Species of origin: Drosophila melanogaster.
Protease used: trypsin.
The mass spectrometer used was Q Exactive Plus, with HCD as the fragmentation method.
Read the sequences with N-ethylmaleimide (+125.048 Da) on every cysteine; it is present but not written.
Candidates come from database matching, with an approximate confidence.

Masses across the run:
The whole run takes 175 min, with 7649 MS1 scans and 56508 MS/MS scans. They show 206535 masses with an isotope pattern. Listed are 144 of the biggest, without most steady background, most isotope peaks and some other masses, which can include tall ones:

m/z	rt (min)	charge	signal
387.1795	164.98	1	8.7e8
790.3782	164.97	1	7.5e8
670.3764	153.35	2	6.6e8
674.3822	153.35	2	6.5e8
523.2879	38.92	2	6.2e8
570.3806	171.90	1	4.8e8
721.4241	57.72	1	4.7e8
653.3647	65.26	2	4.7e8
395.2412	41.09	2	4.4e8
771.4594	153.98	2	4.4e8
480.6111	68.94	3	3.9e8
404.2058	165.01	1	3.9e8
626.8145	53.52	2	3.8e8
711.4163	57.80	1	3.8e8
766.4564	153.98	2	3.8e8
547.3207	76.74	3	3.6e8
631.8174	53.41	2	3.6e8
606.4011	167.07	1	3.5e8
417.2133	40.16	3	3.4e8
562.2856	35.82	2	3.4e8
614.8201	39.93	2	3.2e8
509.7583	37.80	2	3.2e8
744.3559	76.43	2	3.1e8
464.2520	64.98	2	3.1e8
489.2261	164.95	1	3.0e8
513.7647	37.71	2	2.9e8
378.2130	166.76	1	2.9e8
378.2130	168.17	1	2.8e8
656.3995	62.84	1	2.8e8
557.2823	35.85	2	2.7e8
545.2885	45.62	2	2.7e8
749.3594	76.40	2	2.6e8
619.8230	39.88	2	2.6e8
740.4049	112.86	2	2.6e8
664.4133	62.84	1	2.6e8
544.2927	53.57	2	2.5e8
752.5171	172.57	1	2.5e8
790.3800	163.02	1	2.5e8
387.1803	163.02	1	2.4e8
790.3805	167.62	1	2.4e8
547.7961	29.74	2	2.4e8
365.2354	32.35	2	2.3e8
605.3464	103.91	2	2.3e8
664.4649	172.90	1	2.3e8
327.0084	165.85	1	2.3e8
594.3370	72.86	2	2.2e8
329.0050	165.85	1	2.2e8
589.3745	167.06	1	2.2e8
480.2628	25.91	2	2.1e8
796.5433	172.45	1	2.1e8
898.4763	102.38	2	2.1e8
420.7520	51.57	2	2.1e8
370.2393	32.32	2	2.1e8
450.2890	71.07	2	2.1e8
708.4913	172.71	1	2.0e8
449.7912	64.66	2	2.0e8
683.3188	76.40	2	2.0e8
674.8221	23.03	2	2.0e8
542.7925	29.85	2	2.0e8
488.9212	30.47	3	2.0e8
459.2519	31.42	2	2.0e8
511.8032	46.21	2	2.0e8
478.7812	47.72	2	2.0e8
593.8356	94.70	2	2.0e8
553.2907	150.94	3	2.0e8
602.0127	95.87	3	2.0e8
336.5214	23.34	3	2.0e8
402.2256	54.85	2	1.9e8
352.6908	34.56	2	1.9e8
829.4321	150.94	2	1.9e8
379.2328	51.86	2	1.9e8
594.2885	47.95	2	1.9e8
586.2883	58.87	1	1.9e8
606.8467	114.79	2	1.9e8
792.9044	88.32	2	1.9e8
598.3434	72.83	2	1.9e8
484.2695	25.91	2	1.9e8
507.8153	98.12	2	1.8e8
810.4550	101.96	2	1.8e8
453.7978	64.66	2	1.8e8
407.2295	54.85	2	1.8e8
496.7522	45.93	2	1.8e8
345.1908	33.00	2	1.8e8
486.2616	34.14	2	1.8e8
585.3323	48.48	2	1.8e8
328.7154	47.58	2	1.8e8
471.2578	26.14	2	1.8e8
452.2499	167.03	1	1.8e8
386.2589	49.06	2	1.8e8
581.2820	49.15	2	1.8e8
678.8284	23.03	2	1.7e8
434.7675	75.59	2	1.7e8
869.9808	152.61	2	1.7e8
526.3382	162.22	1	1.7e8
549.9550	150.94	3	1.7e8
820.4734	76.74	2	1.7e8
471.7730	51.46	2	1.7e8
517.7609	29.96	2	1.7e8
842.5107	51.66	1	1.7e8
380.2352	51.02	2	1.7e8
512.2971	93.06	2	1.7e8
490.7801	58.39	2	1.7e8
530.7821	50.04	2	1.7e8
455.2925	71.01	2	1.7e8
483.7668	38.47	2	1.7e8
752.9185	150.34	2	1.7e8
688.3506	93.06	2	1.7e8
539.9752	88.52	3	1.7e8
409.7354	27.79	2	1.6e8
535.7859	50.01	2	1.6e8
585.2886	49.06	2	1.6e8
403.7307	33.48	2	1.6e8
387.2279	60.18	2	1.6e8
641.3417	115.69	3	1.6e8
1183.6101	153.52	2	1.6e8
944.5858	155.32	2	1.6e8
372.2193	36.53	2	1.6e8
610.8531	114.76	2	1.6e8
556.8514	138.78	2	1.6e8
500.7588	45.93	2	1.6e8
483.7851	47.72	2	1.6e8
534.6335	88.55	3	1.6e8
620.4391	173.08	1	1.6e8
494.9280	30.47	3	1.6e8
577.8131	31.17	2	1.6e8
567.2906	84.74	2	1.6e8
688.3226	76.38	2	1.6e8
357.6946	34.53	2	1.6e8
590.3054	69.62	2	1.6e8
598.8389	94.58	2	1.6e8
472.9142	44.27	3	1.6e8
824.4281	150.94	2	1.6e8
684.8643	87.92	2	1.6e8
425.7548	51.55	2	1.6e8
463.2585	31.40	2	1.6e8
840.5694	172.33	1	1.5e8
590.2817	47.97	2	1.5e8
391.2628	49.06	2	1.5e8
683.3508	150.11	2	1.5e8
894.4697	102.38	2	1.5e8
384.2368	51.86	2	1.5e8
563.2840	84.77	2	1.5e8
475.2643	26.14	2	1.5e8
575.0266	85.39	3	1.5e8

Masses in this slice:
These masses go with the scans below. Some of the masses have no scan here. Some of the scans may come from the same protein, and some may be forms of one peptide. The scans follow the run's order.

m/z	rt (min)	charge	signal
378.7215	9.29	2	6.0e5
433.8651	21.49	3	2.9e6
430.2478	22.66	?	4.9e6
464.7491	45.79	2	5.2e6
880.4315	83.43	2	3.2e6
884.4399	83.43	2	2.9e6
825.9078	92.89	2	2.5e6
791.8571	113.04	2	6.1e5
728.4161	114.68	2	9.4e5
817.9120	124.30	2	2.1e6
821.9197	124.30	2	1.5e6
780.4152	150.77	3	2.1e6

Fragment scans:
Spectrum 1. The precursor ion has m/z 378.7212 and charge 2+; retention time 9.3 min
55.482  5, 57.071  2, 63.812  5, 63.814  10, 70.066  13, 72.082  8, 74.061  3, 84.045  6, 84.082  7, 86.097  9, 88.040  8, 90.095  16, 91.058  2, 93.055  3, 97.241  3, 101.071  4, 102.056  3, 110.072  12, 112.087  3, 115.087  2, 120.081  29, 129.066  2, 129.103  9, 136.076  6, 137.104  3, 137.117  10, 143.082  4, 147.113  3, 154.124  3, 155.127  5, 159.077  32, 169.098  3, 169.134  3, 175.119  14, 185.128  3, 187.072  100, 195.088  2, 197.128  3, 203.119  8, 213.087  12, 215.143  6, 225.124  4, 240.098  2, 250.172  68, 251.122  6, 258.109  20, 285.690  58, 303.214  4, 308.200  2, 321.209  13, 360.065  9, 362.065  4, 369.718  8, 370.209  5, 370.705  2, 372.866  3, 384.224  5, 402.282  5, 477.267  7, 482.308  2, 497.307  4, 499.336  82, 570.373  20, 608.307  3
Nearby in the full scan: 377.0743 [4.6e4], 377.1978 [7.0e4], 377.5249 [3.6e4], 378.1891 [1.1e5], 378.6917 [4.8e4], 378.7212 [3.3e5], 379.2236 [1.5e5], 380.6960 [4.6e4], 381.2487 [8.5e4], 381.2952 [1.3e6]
Annotated peaks: 70.066 (immonium P) | 72.082 (immonium V) | 84.082 (immonium K-NH3) | 88.040 (a1) | 112.087 (immonium R-NH3) | 115.087 (int. AA-CO) | 143.082 (int. AA) | 159.077 (a2) | 169.098 (int. AP) | 169.134 (int. PV-CO) | 175.119 (y1) | 187.072 (b2) | 197.128 (int. PV) | 240.098 (b3-H2O) | 250.172 (y4²⁺) | 258.109 (b3) | 285.690 (y5²⁺) | 303.214 (y2) | 321.209 (y6²⁺) | 369.718 (precursor-H2O²⁺) | 370.209 (precursor-NH3²⁺) | 402.282 (y3) | 482.308 (y4-NH3) | 499.336 (y4) | 570.373 (y5)
Assignment: DAAPVKR
Confidence in the match: 0.95
Protein: LD31822p (Nepl3, Q9VMU6)

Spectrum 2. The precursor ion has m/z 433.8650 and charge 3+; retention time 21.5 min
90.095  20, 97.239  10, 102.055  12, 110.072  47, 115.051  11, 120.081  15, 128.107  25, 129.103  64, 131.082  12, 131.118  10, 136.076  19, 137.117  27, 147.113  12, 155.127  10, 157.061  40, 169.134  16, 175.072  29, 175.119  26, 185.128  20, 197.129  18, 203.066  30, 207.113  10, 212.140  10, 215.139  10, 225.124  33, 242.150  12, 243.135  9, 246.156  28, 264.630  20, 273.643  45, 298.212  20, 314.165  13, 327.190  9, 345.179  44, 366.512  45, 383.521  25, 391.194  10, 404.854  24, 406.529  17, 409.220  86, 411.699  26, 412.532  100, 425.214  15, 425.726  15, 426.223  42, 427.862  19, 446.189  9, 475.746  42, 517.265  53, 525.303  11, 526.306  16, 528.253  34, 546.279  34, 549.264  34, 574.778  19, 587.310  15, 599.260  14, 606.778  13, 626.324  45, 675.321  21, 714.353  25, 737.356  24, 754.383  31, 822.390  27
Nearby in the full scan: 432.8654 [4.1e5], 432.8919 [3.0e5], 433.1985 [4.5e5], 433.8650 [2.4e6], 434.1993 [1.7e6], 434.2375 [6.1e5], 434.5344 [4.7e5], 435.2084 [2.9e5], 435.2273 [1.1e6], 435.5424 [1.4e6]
Annotated peaks: 102.055 (immonium E) | 110.072 (immonium H) | 120.081 (immonium F) | 136.076 (immonium Y) | 175.072 (a2) | 175.119 (y1) | 203.066 (b2) | 246.156 (y2) | 273.643 (y4²⁺) | 366.512 (y8³⁺) | 404.854 (y9³⁺) | 409.220 (y3) | 411.699 (y6²⁺) | 412.532 (precursor-CH4SO³⁺) | 427.862 (precursor-H2O³⁺) | 446.189 (b7²⁺) | 475.746 (y7²⁺) | 517.265 (y8-CH4SO²⁺) | 546.279 (y4) | 549.264 (y8²⁺) | 574.778 (y9-CH4SO²⁺) | 606.778 (y9²⁺) | 675.321 (y5) | 822.390 (y6)
Assignment: SDM(ox)KFEHYAR
Confidence in the match: 0.99
Protein: LD31822p (Nepl3, Q9VMU6)

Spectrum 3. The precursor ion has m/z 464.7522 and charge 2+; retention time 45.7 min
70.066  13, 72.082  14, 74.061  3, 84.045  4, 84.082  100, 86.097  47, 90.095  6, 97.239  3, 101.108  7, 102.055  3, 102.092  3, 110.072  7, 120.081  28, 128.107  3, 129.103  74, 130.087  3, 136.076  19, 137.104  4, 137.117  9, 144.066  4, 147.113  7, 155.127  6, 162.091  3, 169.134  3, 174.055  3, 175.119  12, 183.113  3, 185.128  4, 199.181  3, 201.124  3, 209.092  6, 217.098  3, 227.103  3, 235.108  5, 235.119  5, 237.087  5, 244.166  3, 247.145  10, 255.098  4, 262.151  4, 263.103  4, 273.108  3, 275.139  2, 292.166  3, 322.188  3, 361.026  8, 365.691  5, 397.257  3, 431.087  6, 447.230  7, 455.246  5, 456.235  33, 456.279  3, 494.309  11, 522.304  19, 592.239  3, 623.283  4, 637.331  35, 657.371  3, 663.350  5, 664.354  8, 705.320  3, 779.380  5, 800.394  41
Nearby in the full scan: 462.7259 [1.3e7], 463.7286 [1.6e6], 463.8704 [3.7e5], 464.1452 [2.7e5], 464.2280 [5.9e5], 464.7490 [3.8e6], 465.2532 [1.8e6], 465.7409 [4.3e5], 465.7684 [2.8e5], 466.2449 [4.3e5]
Annotated peaks: 84.082 (immonium K-NH3) | 86.097 (immonium L/I) | 101.108 (a1) | 120.081 (immonium F) | 136.076 (immonium Y) | 175.119 (y1) | 275.139 (b2-NH3) | 292.166 (b2) | 322.188 (y2) | 456.235 (precursor-NH3²⁺) | 522.304 (y4) | 637.331 (y5) | 800.394 (y6)
Assignment: KYDSLFR
Confidence in the match: 0.90
Protein: LD31822p (Nepl3, Q9VMU6)

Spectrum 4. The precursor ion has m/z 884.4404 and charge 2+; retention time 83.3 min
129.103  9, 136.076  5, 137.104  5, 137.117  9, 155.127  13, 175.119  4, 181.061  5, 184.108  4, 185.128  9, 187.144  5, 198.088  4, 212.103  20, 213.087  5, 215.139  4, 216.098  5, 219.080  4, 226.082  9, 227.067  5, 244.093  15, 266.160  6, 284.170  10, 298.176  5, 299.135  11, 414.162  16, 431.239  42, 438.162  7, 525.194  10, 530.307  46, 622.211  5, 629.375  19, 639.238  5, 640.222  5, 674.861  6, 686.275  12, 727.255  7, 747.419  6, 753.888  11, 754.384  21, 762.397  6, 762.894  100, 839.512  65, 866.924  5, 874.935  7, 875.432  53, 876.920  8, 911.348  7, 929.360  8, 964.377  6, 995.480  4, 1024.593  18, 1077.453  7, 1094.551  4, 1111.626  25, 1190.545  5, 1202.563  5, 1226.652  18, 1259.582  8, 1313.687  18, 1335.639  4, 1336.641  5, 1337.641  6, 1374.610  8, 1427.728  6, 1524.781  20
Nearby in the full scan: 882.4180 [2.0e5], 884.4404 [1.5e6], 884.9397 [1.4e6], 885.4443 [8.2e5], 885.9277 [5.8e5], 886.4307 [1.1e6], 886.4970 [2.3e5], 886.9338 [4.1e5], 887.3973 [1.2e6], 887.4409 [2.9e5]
Annotated peaks: 137.117 (y1-H2O) | 155.127 (y1) | 184.108 (int. PN-CO) | 212.103 (int. PN) | 213.087 (int. DP) | 216.098 (a2) | 226.082 (b2-H2O) | 227.067 (b2-NH3) | 244.093 (b2) | 266.160 (y2-H2O) | 284.170 (y2) | 299.135 (int. PNS) | 414.162 (int. DPNS) | 431.239 (y3) | 438.162 (b4-NH3) | 525.194 (b5-NH3) | 530.307 (y4) | 629.375 (y5) | 639.238 (b6-H2O) | 640.222 (b6-NH3) | 727.255 (b7-NH3) | 753.888 (y14-H2O²⁺) | 754.384 (y14-NH3²⁺) | 762.894 (y14²⁺) | 839.512 (y7) | 875.432 (precursor-H2O²⁺) | 911.348 (b9-H2O) | 929.360 (b9) | 1024.593 (y9) | 1111.626 (y10) | 1226.652 (y11) | 1313.687 (y12) | 1337.641 (b13) | 1427.728 (y13) | 1524.781 (y14)
Assignment: QDPNSDSGQPIVVFEK(+8)
Confidence in the match: 0.99
Protein: LD31822p (Nepl3, Q9VMU6)

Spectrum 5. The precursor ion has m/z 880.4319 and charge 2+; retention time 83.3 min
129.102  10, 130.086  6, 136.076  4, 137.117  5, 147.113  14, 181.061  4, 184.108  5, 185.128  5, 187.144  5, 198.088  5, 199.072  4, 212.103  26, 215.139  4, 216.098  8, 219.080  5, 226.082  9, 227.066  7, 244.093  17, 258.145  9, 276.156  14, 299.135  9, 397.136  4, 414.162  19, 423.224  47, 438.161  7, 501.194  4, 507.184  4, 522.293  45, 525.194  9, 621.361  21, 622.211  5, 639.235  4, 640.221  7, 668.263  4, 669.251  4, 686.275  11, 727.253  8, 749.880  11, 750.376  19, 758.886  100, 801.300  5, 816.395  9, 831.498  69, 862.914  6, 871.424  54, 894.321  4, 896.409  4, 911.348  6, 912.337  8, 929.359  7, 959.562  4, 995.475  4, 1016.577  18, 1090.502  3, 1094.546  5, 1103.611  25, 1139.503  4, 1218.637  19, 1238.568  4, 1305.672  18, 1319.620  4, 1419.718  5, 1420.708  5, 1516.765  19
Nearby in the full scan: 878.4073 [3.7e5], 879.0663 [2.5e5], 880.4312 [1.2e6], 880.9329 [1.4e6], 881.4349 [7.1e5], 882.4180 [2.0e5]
Compared with scan 4, the neutral mass is about 8.02 Da lighter. Shared peaks include scan 4's b2 and b9. Shifted by that mass: that scan's y1 to 147.113, y2 to 276.156, y3 to 423.224, y4 to 522.293, y5 to 621.361.
Annotated peaks: 129.102 (y1-H2O) | 130.086 (y1-NH3) | 147.113 (y1) | 184.108 (int. PN-CO) | 212.103 (int. PN) | 216.098 (a2) | 226.082 (b2-H2O) | 227.066 (b2-NH3) | 244.093 (b2) | 258.145 (y2-H2O) | 276.156 (y2) | 299.135 (int. PNS) | 414.162 (int. DPNS) | 423.224 (y3) | 438.161 (b4-NH3) | 501.194 (int. PNSDS) | 522.293 (y4) | 525.194 (b5-NH3) | 621.361 (y5) | 639.235 (b6-H2O) | 640.221 (b6-NH3) | 727.253 (b7-NH3) | 749.880 (y14-H2O²⁺) | 750.376 (y14-NH3²⁺) | 758.886 (y14²⁺) | 801.300 (b8) | 816.395 (y15²⁺) | 831.498 (y7) | 871.424 (precursor-H2O²⁺) | 911.348 (b9-H2O) | 912.337 (b9-NH3) | 929.359 (b9) | 959.562 (y8) | 1016.577 (y9) | 1103.611 (y10) | 1139.503 (b11) | 1218.637 (y11) | 1238.568 (b12) | 1305.672 (y12) | 1319.620 (b13-H2O) | 1419.718 (y13) | 1516.765 (y14)
Assignment: QDPNSDSGQPIVVFEK
Confidence in the match: 0.99
Protein: LD31822p (Nepl3, Q9VMU6)

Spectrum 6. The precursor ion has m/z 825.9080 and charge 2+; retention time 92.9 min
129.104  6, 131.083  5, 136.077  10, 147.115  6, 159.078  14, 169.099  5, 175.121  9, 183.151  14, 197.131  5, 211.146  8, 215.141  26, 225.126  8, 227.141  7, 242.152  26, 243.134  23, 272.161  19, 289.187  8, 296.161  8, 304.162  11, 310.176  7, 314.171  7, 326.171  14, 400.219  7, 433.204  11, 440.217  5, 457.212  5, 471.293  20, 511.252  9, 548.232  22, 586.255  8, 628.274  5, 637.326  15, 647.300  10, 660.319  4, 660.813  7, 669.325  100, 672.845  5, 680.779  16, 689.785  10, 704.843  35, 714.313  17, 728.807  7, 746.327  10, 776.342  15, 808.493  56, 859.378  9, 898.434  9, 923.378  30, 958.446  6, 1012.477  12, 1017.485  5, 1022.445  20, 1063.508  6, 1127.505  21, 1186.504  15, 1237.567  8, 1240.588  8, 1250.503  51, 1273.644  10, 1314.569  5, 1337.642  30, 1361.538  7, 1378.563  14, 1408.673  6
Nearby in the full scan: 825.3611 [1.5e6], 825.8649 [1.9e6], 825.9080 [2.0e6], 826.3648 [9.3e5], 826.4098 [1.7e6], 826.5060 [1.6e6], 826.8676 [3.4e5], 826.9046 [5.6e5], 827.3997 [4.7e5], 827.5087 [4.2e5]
Annotated peaks: 129.104 (y1-H2O) | 136.077 (immonium Y) | 147.115 (y1) | 215.141 (a2) | 225.126 (b2-H2O) | 243.134 (b2) | 296.161 (b3-H2O) | 310.176 (y2) | 314.171 (b3) | 326.171 (int. PLD) | 440.217 (int. PLDN) | 457.212 (y3) | 511.252 (int. PLDNA) | 586.255 (y4) | 637.326 (y11-CH4SO²⁺) | 660.319 (y11-H2O²⁺) | 660.813 (y11-NH3²⁺) | 669.325 (y11²⁺) | 672.845 (y12-CH4SO²⁺) | 704.843 (y12²⁺) | 714.313 (y5) | 898.434 (y7) | 1012.477 (y8) | 1063.508 (y9-CH4SO) | 1127.505 (y9) | 1240.588 (y10) | 1273.644 (y11-CH4SO) | 1337.642 (y11) | 1408.673 (y12)
Assignment: EIAPLDNAIQEM(ox)YK
Confidence in the match: 0.99
Protein: LD31822p (Nepl3, Q9VMU6)
Another precursor seems to contribute: SALQCVM(ox)EVDEER/2 at m/z 825.36, with 159.078 (b2) | 175.121 (y1) | 272.161 (b3) | 304.162 (y2) | 400.219 (b4) | 433.204 (y3) | 548.232 (y4) | 628.274 (b5) | 647.300 (y5) | 776.342 (y6) | 923.378 (y7) | 1022.445 (y8) | 1250.503 (y9) | 1378.563 (y10)

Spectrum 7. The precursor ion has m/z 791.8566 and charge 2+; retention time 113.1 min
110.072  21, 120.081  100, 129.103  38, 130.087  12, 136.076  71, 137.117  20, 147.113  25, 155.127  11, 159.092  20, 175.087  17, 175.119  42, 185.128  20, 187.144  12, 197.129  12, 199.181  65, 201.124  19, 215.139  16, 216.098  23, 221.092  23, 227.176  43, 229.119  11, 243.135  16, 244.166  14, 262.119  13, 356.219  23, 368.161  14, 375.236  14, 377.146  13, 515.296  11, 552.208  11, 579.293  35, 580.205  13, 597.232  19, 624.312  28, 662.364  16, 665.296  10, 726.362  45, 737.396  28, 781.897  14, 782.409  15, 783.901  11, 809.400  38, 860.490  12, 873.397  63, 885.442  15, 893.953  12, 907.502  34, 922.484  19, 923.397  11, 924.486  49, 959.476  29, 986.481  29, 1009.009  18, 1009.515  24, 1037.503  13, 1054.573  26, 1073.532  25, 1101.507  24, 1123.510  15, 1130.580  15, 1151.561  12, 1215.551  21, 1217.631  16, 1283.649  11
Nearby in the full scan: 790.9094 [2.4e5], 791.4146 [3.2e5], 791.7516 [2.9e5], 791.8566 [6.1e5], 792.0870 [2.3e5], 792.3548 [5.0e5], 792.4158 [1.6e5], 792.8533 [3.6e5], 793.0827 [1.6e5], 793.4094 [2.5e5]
Annotated peaks: 120.081 (immonium F) | 136.076 (immonium Y) | 175.119 (y1) | 221.092 (b2) | 368.161 (b3) | 375.236 (y3) | 377.146 (int. FND) | 515.296 (y5-CH4SO) | 579.293 (y5) | 580.205 (b5-NH3) | 597.232 (b5) | 662.364 (y6-CH4SO) | 726.362 (y6) | 809.400 (y7-CH4SO) | 873.397 (y7) | 922.484 (y8-CH4SO) | 986.481 (y8) | 1037.503 (y9-CH4SO) | 1101.507 (y9) | 1151.561 (y10-CH4SO) | 1215.551 (y10)
Assignment: YGFNDIM(ox)FGM(ox)SIR
Confidence in the match: 0.99
Protein: LD31822p (Nepl3, Q9VMU6)

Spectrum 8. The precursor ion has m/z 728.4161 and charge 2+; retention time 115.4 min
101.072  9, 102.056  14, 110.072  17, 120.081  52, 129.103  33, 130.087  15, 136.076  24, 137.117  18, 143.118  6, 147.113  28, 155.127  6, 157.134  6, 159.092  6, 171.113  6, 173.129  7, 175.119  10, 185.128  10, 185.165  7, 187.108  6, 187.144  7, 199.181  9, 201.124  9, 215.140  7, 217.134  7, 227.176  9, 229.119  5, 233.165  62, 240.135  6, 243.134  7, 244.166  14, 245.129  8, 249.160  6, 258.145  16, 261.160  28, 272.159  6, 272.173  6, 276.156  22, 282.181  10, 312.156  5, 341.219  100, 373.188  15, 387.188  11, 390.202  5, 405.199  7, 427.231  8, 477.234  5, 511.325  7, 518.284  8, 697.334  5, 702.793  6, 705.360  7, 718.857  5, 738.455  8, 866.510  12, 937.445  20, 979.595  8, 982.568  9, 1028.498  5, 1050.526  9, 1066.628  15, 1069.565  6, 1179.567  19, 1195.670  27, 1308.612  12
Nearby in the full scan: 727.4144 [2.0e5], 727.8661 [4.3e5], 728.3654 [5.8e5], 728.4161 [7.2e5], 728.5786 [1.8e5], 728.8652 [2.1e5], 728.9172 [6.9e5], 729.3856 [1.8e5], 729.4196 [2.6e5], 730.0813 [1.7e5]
Annotated peaks: 101.072 (immonium Q) | 102.056 (immonium E) | 120.081 (immonium F) | 129.103 (y1-H2O) | 130.087 (y1-NH3) | 143.118 (int. IG-CO) | 147.113 (y1) | 171.113 (int. IG) | 173.129 (int. SL-CO) | 201.124 (int. SL) | 215.140 (int. IE-CO) | 233.165 (a2) | 243.134 (int. IE) | 244.166 (y2) | 261.160 (b2) | 341.219 (y3) | 390.202 (b3) | 477.234 (b4) | 511.325 (y5) | 738.455 (y7) | 866.510 (y8) | 979.595 (y9) | 1066.628 (y10) | 1195.670 (y11)
Assignment: FIESLQNIGLPPK
Confidence in the match: 0.99
Protein: LD31822p (Nepl3, Q9VMU6)

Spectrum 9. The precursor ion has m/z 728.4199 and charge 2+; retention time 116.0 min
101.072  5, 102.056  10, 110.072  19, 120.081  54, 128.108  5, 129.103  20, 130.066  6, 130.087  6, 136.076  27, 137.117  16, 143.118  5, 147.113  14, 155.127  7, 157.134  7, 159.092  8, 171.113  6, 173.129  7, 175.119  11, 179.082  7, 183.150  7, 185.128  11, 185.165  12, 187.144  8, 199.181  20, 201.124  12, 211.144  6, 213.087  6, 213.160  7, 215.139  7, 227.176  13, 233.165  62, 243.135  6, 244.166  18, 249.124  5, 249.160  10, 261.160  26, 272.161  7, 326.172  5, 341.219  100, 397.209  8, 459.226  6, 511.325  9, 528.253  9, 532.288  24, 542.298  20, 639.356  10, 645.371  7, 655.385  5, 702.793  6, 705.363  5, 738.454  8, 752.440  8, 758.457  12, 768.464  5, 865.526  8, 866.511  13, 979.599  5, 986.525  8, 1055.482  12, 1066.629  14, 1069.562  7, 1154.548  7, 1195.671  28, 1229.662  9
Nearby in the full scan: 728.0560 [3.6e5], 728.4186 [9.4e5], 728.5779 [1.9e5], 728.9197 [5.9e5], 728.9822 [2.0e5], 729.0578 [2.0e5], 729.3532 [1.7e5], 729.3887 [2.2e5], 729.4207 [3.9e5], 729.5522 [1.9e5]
The same precursor as scan 8. The peaks in common include that scan's y2, y3, y5, y7, y8, y9, y10 and y11.
Annotated peaks: 101.072 (immonium Q) | 102.056 (immonium E) | 120.081 (immonium F) | 129.103 (y1-H2O) | 130.087 (y1-NH3) | 143.118 (int. IG-CO) | 147.113 (y1) | 171.113 (int. IG) | 173.129 (int. SL-CO) | 183.150 (int. LP-CO) | 201.124 (int. SL) | 211.144 (int. LP) | 215.139 (int. IE-CO) | 233.165 (a2) | 243.135 (int. IE) | 244.166 (y2) | 261.160 (b2) | 341.219 (y3) | 459.226 (b4-H2O) | 511.325 (y5) | 738.454 (y7) | 866.511 (y8) | 979.599 (y9) | 1066.629 (y10) | 1195.671 (y11)
Assignment: FIESLQNIGLPPK
Confidence in the match: 0.90
Protein: LD31822p (Nepl3, Q9VMU6)

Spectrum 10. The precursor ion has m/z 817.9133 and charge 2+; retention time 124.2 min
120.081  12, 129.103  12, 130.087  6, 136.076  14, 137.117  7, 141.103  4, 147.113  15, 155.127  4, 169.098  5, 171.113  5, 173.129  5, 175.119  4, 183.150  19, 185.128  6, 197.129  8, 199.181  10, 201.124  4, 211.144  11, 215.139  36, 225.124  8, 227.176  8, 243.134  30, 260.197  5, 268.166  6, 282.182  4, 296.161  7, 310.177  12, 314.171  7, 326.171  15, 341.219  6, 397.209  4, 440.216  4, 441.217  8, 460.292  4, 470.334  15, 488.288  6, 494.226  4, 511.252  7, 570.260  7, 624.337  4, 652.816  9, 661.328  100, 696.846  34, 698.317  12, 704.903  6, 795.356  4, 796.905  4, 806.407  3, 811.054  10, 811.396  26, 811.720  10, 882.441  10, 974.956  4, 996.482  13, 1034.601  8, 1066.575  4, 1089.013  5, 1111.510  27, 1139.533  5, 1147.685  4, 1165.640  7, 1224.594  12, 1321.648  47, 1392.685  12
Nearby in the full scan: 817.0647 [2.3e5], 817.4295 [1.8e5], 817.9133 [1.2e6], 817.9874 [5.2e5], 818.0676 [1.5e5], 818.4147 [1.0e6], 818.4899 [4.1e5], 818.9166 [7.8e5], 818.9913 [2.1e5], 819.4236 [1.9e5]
Against scan 6, this peptide measures about 15.99 Da lighter. Recurring here: scan 6's b2, b3, y1 and y2. Moved by the same mass: that scan's y3 to 441.217, y4 to 570.260, y5 to 698.317, y7 to 882.441, y8 to 996.482.
Annotated peaks: 129.103 (y1-H2O) | 130.087 (y1-NH3) | 136.076 (immonium Y) | 141.103 (int. AP-CO) | 147.113 (y1) | 169.098 (int. AP) | 183.150 (int. PL-CO) | 185.128 (int. IA) | 211.144 (int. PL) | 215.139 (a2) | 225.124 (b2-H2O) | 243.134 (b2) | 282.182 (int. IAP) | 296.161 (b3-H2O) | 310.177 (y2) | 314.171 (b3) | 326.171 (int. PLD) | 397.209 (int. APLD) | 440.216 (int. PLDN) | 441.217 (y3) | 511.252 (int. PLDNA) | 570.260 (y4) | 624.337 (int. PLDNAI) | 652.816 (y11-NH3²⁺) | 661.328 (y11²⁺) | 696.846 (y12²⁺) | 698.317 (y5) | 806.407 (b8-H2O) | 811.396 (y6) | 882.441 (y7) | 996.482 (y8) | 1111.510 (y9) | 1224.594 (y10) | 1321.648 (y11) | 1392.685 (y12)
Assignment: EIAPLDNAIQEMYK
Confidence in the match: 0.99
Protein: LD31822p (Nepl3, Q9VMU6)

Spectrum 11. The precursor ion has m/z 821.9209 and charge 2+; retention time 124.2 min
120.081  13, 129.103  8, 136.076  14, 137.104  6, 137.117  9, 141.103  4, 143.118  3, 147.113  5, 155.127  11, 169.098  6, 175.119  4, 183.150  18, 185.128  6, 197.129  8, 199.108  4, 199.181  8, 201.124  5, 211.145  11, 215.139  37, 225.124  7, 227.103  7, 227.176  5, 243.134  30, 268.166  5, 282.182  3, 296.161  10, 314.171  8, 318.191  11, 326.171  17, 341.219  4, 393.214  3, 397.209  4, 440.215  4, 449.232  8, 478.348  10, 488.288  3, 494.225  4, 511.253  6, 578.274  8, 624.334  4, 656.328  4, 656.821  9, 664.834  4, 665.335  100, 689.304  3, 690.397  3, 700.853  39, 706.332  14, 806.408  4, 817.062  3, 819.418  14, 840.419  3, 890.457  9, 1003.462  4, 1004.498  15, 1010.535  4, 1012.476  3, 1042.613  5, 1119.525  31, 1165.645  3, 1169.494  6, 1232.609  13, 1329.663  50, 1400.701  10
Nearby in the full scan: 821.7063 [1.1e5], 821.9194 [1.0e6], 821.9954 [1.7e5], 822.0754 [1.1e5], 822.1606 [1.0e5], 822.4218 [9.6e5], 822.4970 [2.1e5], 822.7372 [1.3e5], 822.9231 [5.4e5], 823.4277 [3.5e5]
Relative to scan 10, the neutral mass is about 8.02 Da heavier. Recurring here: that scan's b2 and b3. Moved by the same mass: that scan's y1 to 155.127, y2 to 318.191, y3 to 449.232, y4 to 578.274, y5 to 706.332.
Annotated peaks: 136.076 (immonium Y) | 137.117 (y1-H2O) | 141.103 (int. AP-CO) | 155.127 (y1) | 169.098 (int. AP) | 183.150 (int. PL-CO) | 185.128 (int. IA) | 211.145 (int. PL) | 215.139 (a2) | 225.124 (b2-H2O) | 243.134 (b2) | 282.182 (int. IAP) | 296.161 (b3-H2O) | 314.171 (b3) | 318.191 (y2) | 326.171 (int. PLD) | 393.214 (b4-H2O) | 397.209 (int. APLD) | 440.215 (int. PLDN) | 449.232 (y3) | 511.253 (int. PLDNA) | 578.274 (y4) | 624.334 (int. PLDNAI) | 656.328 (y11-H2O²⁺) | 656.821 (y11-NH3²⁺) | 665.335 (y11²⁺) | 689.304 (y5-NH3) | 700.853 (y12²⁺) | 706.332 (y5) | 806.408 (b8-H2O) | 819.418 (y6) | 890.457 (y7) | 1004.498 (y8) | 1119.525 (y9) | 1232.609 (y10) | 1329.663 (y11) | 1400.701 (y12)
Assignment: EIAPLDNAIQEMYK(+8)
Confidence in the match: 0.99
Protein: LD31822p (Nepl3, Q9VMU6)

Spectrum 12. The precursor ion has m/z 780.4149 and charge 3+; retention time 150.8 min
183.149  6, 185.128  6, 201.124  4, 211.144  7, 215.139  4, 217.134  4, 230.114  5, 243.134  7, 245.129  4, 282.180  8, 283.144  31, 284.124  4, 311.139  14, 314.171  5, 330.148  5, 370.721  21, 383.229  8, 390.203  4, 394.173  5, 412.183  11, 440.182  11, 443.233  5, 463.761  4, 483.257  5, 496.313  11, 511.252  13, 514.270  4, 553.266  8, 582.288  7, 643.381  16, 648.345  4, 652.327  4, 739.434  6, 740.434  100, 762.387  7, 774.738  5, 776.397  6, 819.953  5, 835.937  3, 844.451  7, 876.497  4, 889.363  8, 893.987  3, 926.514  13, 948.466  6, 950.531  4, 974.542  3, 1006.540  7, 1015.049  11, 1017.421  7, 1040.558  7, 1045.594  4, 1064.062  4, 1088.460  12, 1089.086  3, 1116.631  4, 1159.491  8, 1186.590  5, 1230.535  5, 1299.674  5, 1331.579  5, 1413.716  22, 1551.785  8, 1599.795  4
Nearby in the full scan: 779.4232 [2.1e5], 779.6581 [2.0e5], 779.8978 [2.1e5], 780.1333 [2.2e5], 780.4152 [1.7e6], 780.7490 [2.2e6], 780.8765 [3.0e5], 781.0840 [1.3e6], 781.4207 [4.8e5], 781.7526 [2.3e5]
Annotated peaks: 185.128 (y1) | 215.139 (int. LT) | 217.134 (int. PF-CO) | 243.134 (int. EL) | 245.129 (int. PF) | 282.180 (y2) | 283.144 (a2) | 284.124 (int. PGE) | 311.139 (b2) | 370.721 (y6²⁺) | 383.229 (y3) | 390.203 (int. FEL) | 412.183 (a3) | 440.182 (b3) | 463.761 (y7²⁺) | 496.313 (y4) | 553.266 (b4) | 643.381 (y5) | 740.434 (y6) | 774.738 (precursor-NH3³⁺) | 776.397 (y13²⁺) | 835.937 (y14-NH3²⁺) | 844.451 (y14²⁺) | 893.987 (y15²⁺) | 926.514 (y7) | 950.531 (y16²⁺) | 1006.540 (y17-NH3²⁺) | 1015.049 (y17²⁺) | 1040.558 (y8) | 1186.590 (b10) | 1299.674 (b11) | 1413.716 (b12) | 1551.785 (y13) | 1599.795 (b13)
Assignment: YFELVK(+8)PGEDLNWPFLTPR(+10)
Confidence in the match: 0.99
Protein: LD31822p (Nepl3, Q9VMU6)

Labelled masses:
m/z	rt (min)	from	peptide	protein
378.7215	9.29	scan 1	DAAPVKR	Nepl3
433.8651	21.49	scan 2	SDM(ox)KFEHYAR	Nepl3
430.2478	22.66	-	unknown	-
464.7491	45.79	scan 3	KYDSLFR	Nepl3
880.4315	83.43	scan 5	QDPNSDSGQPIVVFEK	Nepl3
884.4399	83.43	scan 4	QDPNSDSGQPIVVFEK(+8)	Nepl3
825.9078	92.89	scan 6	EIAPLDNAIQEM(ox)YK	Nepl3
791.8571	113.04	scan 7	YGFNDIM(ox)FGM(ox)SIR	Nepl3
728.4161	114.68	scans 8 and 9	FIESLQNIGLPPK	Nepl3
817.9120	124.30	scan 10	EIAPLDNAIQEMYK	Nepl3
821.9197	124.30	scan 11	EIAPLDNAIQEMYK(+8)	Nepl3
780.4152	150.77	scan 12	YFELVK(+8)PGEDLNWPFLTPR(+10)	Nepl3

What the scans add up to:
- Scans 1, 2, 3, 4, 5, 6, 7, 8, 9, 10, 11 and 12: 8 peptides of LD31822p (Nepl3, Q9VMU6). These scans cover residues 107-125, 146-194 and 198-228 of its 629 residues.